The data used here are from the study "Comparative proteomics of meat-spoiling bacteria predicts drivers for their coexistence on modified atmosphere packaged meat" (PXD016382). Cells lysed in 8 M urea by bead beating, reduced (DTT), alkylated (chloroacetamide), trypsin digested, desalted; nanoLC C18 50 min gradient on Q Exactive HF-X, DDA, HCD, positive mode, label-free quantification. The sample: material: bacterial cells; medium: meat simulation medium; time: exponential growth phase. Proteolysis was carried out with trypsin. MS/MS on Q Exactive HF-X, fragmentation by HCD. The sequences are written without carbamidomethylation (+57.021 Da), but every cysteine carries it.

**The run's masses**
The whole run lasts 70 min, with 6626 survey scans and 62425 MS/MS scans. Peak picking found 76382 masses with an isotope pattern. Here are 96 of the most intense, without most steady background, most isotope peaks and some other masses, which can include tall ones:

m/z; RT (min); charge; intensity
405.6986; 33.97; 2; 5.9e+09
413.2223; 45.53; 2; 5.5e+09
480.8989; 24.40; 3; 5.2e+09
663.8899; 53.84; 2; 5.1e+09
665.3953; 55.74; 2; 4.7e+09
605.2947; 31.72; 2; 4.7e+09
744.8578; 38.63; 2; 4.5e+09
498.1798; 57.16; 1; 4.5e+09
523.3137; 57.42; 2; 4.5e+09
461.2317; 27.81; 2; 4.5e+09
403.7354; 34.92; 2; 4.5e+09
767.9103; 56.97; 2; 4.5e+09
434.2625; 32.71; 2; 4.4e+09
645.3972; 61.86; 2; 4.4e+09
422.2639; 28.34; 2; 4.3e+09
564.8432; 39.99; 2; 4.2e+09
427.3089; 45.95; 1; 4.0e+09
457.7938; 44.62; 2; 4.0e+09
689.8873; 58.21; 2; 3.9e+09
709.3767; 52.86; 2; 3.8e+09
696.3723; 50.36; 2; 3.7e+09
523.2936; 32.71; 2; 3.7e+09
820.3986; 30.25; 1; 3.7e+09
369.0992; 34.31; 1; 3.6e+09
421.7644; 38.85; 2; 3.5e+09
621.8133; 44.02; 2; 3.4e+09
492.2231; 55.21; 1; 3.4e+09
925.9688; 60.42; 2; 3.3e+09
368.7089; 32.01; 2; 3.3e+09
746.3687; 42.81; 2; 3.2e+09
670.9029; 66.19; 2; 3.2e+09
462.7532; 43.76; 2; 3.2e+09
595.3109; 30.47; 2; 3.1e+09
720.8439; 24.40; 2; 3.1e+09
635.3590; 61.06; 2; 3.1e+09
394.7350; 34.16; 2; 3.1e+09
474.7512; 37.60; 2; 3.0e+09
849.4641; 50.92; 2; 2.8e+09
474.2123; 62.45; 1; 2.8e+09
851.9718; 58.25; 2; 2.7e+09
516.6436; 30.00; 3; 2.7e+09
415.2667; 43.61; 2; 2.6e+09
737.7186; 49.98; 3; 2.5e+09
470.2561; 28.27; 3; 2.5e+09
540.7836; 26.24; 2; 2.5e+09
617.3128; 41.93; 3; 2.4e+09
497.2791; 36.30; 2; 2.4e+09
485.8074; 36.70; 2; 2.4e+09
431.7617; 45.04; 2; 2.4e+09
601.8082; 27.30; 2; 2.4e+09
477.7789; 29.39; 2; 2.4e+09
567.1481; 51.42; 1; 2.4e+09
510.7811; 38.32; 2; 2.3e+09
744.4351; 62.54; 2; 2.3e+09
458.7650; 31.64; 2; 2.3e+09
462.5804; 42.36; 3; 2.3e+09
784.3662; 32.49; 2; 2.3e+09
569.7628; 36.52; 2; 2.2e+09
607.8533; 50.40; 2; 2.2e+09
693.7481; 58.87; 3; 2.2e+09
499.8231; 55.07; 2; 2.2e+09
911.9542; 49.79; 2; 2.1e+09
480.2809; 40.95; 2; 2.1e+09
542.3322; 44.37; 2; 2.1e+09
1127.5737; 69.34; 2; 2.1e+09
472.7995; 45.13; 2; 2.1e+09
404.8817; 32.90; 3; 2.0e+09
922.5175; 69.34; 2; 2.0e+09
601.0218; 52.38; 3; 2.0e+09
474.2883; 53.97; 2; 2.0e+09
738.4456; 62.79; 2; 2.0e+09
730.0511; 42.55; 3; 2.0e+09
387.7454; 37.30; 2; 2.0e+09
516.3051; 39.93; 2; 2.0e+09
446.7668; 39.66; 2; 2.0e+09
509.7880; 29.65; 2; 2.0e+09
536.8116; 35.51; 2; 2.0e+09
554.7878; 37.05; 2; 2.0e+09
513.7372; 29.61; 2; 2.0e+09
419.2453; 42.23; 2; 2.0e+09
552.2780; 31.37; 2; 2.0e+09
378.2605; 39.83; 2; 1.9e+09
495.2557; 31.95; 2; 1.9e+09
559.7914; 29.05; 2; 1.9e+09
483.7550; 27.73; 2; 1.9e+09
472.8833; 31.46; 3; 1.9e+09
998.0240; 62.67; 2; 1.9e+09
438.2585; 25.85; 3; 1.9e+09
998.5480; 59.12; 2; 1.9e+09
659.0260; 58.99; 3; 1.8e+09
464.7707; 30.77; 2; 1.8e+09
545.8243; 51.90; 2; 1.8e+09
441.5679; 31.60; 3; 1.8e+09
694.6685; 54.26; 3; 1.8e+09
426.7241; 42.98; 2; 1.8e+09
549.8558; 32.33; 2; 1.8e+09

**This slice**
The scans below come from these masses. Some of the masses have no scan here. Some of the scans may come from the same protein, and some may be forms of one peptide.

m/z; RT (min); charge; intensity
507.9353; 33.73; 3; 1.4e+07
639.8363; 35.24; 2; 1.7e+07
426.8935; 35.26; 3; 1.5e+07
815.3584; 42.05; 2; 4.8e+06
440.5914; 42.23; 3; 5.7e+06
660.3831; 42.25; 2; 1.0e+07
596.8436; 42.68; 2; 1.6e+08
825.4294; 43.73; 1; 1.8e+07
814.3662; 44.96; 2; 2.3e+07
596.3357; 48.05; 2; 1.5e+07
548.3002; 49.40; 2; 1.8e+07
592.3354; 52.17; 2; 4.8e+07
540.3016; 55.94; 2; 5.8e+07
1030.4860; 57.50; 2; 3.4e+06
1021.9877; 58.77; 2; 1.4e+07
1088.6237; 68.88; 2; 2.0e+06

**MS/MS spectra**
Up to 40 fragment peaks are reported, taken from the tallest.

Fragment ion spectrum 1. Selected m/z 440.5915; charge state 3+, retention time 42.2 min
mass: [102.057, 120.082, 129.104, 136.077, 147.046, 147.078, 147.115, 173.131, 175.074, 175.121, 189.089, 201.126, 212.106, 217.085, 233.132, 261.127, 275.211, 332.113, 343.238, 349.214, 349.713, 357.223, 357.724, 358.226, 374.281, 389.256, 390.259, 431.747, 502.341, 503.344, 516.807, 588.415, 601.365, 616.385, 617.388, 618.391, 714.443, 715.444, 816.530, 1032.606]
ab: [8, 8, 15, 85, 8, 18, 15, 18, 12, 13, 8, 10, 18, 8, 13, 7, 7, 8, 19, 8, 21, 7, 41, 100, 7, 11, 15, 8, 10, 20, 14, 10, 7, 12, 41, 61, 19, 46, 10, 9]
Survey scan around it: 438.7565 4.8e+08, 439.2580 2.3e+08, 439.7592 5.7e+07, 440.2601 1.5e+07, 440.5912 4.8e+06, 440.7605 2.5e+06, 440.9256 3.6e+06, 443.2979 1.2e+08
Shortlist:
* SSISEDLTIVKK | 90%
Protein: Pur operon repressor (purR, A0AAW9K063)
Matched peaks: imm E = 102.057, y1-18 = 129.104, a2 = 147.078, y1 = 147.115, b2 = 175.074, y2 = 275.211, y3 = 374.281, y9^2+ = 516.807, y5 = 588.415, y7 = 816.530, y9 = 1032.606

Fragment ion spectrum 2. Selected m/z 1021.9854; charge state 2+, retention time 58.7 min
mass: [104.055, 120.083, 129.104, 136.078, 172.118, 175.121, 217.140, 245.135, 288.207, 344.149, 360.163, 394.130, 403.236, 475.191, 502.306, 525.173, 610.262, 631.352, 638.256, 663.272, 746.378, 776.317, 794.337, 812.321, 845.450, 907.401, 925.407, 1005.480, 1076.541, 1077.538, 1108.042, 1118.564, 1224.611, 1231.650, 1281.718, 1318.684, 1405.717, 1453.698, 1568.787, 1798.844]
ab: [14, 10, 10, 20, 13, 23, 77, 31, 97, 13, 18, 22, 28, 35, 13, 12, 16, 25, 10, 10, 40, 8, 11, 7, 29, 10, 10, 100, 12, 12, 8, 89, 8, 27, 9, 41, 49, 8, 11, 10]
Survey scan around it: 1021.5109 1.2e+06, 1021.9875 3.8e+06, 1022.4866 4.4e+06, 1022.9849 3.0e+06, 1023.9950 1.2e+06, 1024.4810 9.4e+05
Shortlist:
* MIDDYSSLLCVDEVDIR | 99%
Protein: Pur operon repressor (purR, A0AAW9K063)
Matched peaks: imm M = 104.055, imm Y = 136.078, y1 = 175.121, a2 = 217.140, b2 = 245.135, y2 = 288.207, internal-IDD = 344.149, b3 = 360.163, internal-DDY = 394.130, y3 = 403.236, b4 = 475.191, y4 = 502.306, a5 = 610.262, y5 = 631.352, b5 = 638.256, y6 = 746.378, b7 = 812.321, y7 = 845.450, b8-18 = 907.401, b8 = 925.407, y8 = 1005.480, y9 = 1118.564, y10 = 1231.650, y11 = 1318.684, y12 = 1405.717, y13 = 1568.787, y15 = 1798.844

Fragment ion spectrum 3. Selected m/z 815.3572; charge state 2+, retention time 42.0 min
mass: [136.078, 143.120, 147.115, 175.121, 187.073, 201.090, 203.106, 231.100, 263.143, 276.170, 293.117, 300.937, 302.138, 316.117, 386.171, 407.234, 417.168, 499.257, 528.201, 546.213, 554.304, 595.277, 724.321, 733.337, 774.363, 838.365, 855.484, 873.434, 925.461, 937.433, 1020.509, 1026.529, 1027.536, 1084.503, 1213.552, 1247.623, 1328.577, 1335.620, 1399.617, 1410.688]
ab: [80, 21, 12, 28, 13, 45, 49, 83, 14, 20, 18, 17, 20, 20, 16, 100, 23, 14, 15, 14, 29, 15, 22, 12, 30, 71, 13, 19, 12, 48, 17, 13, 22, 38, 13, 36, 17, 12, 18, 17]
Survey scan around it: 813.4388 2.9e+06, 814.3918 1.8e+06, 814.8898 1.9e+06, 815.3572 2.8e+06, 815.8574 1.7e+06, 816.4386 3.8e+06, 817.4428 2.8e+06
Shortlist:
* TEADEFVNEM(ox)CIR | 99%
Protein: Pur operon repressor (purR, A0AAW9K063)
Matched peaks: y1 = 175.121, internal-AD = 187.073, internal-EA = 201.090, a2 = 203.106, b2 = 231.100, b3 = 302.138, internal-EAD = 316.117, b4 = 417.168, b5-18 = 528.201, b5 = 546.213, y4 = 595.277, y5 = 724.321, y6-64 = 774.363, y6 = 838.365, y7-64 = 873.434, y7 = 937.433, y8-64 = 1020.509, y8 = 1084.503, y9 = 1213.552, y10 = 1328.577, y11-64 = 1335.620, y11 = 1399.617

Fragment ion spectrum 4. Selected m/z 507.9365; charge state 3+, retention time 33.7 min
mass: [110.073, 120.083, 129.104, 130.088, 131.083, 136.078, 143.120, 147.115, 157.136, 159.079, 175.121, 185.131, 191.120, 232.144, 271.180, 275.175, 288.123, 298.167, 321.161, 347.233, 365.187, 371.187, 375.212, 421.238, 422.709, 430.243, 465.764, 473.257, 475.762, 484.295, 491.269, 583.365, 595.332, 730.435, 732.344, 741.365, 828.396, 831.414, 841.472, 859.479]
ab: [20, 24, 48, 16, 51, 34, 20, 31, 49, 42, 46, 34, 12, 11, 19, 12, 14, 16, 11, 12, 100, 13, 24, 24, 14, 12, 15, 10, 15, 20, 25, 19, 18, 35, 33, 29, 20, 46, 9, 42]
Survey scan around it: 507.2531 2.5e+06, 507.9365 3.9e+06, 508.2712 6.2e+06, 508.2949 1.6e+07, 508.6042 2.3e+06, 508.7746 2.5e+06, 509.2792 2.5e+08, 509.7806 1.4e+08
Shortlist:
* DKTIHVSPGNYYK | 90%
Protein: Pur operon repressor (purR, A0AAW9K063)
Matched peaks: imm H = 110.073, y1-18 = 129.104, y1-17 = 130.088, imm Y = 136.078, y1 = 147.115, b5^2+ = 298.167, y6^2+ = 371.187, b5 = 595.332, y6 = 741.365, y7 = 828.396

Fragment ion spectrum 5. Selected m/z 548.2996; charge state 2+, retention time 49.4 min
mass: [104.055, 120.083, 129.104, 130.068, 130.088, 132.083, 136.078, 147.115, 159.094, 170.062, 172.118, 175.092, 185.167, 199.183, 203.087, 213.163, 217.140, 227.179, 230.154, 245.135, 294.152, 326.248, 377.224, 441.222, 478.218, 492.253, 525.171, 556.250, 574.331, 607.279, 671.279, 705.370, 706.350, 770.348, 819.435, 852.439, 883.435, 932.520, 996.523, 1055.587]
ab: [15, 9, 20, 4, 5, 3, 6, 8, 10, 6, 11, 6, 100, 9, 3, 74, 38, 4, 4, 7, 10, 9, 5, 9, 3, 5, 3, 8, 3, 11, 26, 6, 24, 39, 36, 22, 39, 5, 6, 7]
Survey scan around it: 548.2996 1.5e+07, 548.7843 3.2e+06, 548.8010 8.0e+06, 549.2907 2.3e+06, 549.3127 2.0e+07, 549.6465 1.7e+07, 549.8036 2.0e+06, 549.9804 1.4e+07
Shortlist:
* VLIVDDFM(ox)K | 99%
Protein: Pur operon repressor (purR, A0AAW9K063)
Matched peaks: imm M = 104.055, imm F = 120.083, y1-18 = 129.104, y1-17 = 130.088, y1 = 147.115, a2 = 185.167, internal-LI-28 = 199.183, b2 = 213.163, internal-LI = 227.179, y2-64 = 230.154, y2 = 294.152, b3 = 326.248, y3-64 = 377.224, y3 = 441.222, y4-64 = 492.253, internal-DDFM(ox) = 525.171, y4 = 556.250, y5-64 = 607.279, y5 = 671.279, y6-64 = 706.350, y6 = 770.348, y7-64 = 819.435, y7 = 883.435, y8-64 = 932.520, y8 = 996.523

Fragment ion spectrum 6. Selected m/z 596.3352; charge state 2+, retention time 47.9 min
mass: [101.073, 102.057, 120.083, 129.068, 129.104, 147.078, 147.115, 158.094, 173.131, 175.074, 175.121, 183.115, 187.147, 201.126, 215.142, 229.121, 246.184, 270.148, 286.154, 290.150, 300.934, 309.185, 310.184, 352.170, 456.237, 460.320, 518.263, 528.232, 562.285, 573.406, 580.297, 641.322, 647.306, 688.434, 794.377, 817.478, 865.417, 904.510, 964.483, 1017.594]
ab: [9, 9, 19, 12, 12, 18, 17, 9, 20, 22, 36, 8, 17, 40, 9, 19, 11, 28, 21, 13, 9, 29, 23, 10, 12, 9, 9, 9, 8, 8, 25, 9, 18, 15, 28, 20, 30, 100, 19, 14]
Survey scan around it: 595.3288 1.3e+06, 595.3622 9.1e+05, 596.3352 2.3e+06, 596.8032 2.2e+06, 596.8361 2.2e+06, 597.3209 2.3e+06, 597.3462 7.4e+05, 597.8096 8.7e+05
Against scan 1, this peptide measures about 128.10 Da lighter. Shared peaks include scan 1's b2 and y1. Shifted by that mass: that scan's y3 to 246.184 (y2 here), y5 to 460.320 (y4 here), y7 to 688.434 (y6 here), y9 to 904.510 (y8 here).
Shortlist:
* SSISEDLTIVK | 99%
Protein: Pur operon repressor (purR, A0AAW9K063)
Matched peaks: imm E = 102.057, y1-18 = 129.104, a2 = 147.078, y1 = 147.115, b2 = 175.074, y2 = 246.184, b3-18 = 270.148, y4 = 460.320, y5 = 573.406, y6 = 688.434, y7 = 817.478, y8 = 904.510, y9 = 1017.594
Probable second peptide in the scan: EVVAFEIDDR (2+, m/z 596.80): y1 = 175.121, b2 = 229.121, y2 = 290.150, y4 = 518.263, y5 = 647.306, y6 = 794.377, y7 = 865.417, y8 = 964.483

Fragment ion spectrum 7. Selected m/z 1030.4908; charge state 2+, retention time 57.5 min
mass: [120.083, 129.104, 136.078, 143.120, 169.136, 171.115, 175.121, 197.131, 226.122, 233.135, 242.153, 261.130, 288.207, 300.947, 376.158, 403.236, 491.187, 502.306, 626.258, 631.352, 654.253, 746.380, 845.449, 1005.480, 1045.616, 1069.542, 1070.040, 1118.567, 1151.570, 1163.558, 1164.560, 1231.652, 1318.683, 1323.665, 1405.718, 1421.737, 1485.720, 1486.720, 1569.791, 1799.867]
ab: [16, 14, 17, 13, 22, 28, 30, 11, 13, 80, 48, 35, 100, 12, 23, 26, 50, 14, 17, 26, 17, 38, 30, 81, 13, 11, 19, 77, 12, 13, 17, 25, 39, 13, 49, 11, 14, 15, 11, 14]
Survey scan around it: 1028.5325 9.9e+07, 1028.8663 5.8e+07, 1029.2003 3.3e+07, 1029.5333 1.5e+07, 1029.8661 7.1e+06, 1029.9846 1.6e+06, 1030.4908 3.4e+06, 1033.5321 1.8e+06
Shortlist:
* M(ox)IDDYSSLLCVDEVDIR picked at isotope +1 | 99%
Protein: Pur operon repressor (purR, A0AAW9K063)
Matched peaks: imm Y = 136.078, y1 = 175.121, b2-64 = 197.131, a2 = 233.135, b2 = 261.130, y2 = 288.207, b3 = 376.158, y3 = 403.236, b4 = 491.187, y4 = 502.306, a5 = 626.258, y5 = 631.352, b5 = 654.253, y6 = 746.380, y7 = 845.449, y8 = 1005.480, y9 = 1118.567, y10 = 1231.652, y11 = 1318.683, y12 = 1405.718

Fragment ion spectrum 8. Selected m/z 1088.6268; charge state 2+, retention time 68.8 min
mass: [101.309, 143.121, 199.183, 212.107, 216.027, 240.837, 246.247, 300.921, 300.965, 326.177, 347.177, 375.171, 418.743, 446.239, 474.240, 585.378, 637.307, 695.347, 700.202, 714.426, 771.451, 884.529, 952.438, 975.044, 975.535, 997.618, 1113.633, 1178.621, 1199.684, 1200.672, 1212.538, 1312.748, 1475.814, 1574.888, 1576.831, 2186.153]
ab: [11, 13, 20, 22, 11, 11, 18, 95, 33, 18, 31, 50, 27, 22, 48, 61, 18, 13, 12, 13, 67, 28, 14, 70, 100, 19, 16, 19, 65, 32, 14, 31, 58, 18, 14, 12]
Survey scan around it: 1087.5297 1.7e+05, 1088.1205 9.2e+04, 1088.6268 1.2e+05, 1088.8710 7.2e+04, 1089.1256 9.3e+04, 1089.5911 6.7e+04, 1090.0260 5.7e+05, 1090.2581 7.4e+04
Shortlist:
* LLPGGYVYLSDLLGEPSILR picked at isotope +1 | 90%
Protein: Pur operon repressor (purR, A0AAW9K063)
Matched peaks: a2 = 199.183, internal-PGG = 212.107, internal-PGGY = 375.171, internal-PGGYV = 474.240, y5 = 585.378, internal-PGGYVY = 637.307, y6 = 714.426, y7 = 771.451, y8 = 884.529, y18^2+ = 975.044, y9 = 997.618, b11 = 1178.621, y11 = 1199.684, y12 = 1312.748, y13 = 1475.814, y14 = 1574.888

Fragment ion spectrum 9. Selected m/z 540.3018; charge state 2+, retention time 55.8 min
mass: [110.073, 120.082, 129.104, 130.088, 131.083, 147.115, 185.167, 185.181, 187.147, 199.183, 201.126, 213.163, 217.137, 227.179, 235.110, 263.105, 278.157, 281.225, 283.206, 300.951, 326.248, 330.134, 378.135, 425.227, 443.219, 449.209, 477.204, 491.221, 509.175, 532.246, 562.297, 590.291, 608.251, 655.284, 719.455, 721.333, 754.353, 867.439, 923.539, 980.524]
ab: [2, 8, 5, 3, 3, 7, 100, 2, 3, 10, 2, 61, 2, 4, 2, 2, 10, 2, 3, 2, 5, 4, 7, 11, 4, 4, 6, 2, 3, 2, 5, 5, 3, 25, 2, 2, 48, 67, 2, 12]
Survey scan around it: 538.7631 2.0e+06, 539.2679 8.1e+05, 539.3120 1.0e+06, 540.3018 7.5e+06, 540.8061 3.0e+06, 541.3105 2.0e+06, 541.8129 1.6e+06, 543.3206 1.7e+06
Against scan 5, the neutral mass is about 16.00 Da lighter. Shared peaks include scan 5's b2, b3 and y1. Shifted by that mass: that scan's y2 to 278.157, y3 to 425.227, y5 to 655.284, y6 to 754.353, y7 to 867.439.
Shortlist:
* VLIVDDFMK | 99%
Protein: Pur operon repressor (purR, A0AAW9K063)
Matched peaks: imm F = 120.082, y1-18 = 129.104, y1-17 = 130.088, y1 = 147.115, a2 = 185.167, internal-LI-28 = 199.183, b2 = 213.163, internal-LI = 227.179, internal-DF-28 = 235.110, internal-DF = 263.105, y2 = 278.157, b3 = 326.248, internal-VDD = 330.134, internal-DDF = 378.135, y3 = 425.227, internal-IVDD = 443.219, internal-VDDF = 477.204, internal-DDFM = 509.175, y5 = 655.284, y6 = 754.353, y7 = 867.439, y8 = 980.524

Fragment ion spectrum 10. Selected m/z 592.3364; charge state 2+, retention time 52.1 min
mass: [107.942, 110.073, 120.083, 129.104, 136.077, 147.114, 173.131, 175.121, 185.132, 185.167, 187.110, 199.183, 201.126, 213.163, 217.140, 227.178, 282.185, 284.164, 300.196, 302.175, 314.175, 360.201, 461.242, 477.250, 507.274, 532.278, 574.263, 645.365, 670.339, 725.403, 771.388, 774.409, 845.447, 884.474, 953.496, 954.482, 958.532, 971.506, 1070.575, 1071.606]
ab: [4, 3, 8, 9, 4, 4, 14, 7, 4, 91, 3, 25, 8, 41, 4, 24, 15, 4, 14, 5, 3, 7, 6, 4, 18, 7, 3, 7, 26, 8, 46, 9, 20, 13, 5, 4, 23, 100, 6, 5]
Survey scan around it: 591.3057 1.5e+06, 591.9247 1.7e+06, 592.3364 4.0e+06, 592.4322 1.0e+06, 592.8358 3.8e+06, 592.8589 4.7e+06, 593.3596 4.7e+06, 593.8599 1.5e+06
Shortlist:
* LVSLTYFANR | 99%
Protein: Pur operon repressor (purR, A0AAW9K063)
Matched peaks: imm F = 120.083, imm Y = 136.077, internal-SL-28 = 173.131, y1 = 175.121, a2 = 185.167, internal-VS = 187.110, internal-SL = 201.126, b2 = 213.163, b3-18 = 282.185, internal-SLT-18 = 284.164, b3 = 300.196, internal-SLT = 302.175, y3 = 360.201, y8-18^2+ = 477.250, y4 = 507.274, y5 = 670.339, y6 = 771.388, y7 = 884.474, y8-18 = 953.496, y8-17 = 954.482, y8 = 971.506, y9 = 1070.575
Probable second peptide in the scan: ILIAEIAGAGEK (2+, m/z 592.86): y1 = 147.114, b2 = 227.178, y5 = 461.242, y6 = 532.278, y7 = 645.365, y8 = 774.409, y9 = 845.447, y10 = 958.532

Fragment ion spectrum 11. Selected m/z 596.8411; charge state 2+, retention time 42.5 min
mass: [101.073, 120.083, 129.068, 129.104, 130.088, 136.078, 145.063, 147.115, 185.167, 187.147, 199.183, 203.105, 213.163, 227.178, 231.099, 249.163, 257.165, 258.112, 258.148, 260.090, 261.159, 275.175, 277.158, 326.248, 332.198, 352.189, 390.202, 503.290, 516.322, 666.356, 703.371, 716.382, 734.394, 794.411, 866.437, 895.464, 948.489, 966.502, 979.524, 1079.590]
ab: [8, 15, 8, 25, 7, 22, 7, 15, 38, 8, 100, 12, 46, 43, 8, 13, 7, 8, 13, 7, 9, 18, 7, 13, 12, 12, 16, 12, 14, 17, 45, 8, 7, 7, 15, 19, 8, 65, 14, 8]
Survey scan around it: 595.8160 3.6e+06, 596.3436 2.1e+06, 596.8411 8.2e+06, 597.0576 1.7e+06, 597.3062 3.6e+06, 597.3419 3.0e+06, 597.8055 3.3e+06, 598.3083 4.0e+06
Shortlist:
* IIATQYLDQK | 99%
Protein: Pur operon repressor (purR, A0AAW9K063)
Matched peaks: imm Q = 101.073, y1-18 = 129.104, y1-17 = 130.088, imm Y = 136.078, y1 = 147.115, a2 = 199.183, b2 = 227.178, internal-YL-28 = 249.163, y2-18 = 257.165, y2-17 = 258.148, y2 = 275.175, internal-YL = 277.158, y3 = 390.202, y4 = 503.290, y5 = 666.356, y6 = 794.411, y7 = 895.464, y8-18 = 948.489, y8 = 966.502, y9 = 1079.590

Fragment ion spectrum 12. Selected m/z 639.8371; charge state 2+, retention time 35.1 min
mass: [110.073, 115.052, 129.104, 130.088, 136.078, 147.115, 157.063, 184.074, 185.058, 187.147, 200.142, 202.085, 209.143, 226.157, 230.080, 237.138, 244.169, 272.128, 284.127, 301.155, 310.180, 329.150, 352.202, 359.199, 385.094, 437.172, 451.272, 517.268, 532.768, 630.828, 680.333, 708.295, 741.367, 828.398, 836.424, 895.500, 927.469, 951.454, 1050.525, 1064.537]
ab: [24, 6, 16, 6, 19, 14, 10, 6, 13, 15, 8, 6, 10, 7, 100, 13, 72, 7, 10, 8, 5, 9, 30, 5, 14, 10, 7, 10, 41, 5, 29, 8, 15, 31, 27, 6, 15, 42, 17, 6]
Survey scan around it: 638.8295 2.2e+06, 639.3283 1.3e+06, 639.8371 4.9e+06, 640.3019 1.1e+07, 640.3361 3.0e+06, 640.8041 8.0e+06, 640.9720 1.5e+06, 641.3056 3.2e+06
Relative to scan 4, the neutral mass is about 243.13 Da lighter. Recurring here: that scan's y1, y6 and y7. Moved by the same mass: that scan's b5 to 352.202 (b3 here).
Shortlist:
* TIHVSPGNYYK | 99%
Protein: Pur operon repressor (purR, A0AAW9K063)
Matched peaks: imm H = 110.073, y1-18 = 129.104, y1-17 = 130.088, imm Y = 136.078, y1 = 147.115, a2 = 187.147, y2 = 310.180, b3 = 352.202, b4 = 451.272, y9^2+ = 532.768, p-18^2+ = 630.828, y6 = 741.367, y7 = 828.398, y8 = 927.469, y9 = 1064.537

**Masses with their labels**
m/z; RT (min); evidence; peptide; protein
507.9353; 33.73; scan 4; DKTIHVSPGNYYK; purR
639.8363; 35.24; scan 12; TIHVSPGNYYK; purR
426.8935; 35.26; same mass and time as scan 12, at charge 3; TIHVSPGNYYK; purR
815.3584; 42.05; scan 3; TEADEFVNEM(ox)CIR; purR
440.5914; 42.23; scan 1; SSISEDLTIVKK; purR
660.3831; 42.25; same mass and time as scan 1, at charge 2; SSISEDLTIVKK; purR
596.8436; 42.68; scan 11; IIATQYLDQK; purR
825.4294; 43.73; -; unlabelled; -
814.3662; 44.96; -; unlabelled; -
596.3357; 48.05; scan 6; SSISEDLTIVK; purR
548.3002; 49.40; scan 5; VLIVDDFM(ox)K; purR
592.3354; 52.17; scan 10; LVSLTYFANR; purR
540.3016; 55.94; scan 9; VLIVDDFMK; purR
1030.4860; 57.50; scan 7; M(ox)IDDYSSLLCVDEVDIR picked at isotope +1; purR
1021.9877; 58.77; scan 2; MIDDYSSLLCVDEVDIR; purR
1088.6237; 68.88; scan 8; LLPGGYVYLSDLLGEPSILR picked at isotope +1; purR

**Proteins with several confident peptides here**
- Scans 1, 2, 3, 4, 5, 6, 7, 8, 9, 10, 11 and 12: 10 peptides of Pur operon repressor (purR, A0AAW9K063). These scans cover residues 23-32, 38-49, 78-90, 97-116, 121-130, 199-207 and 242-271 of its 273 residues.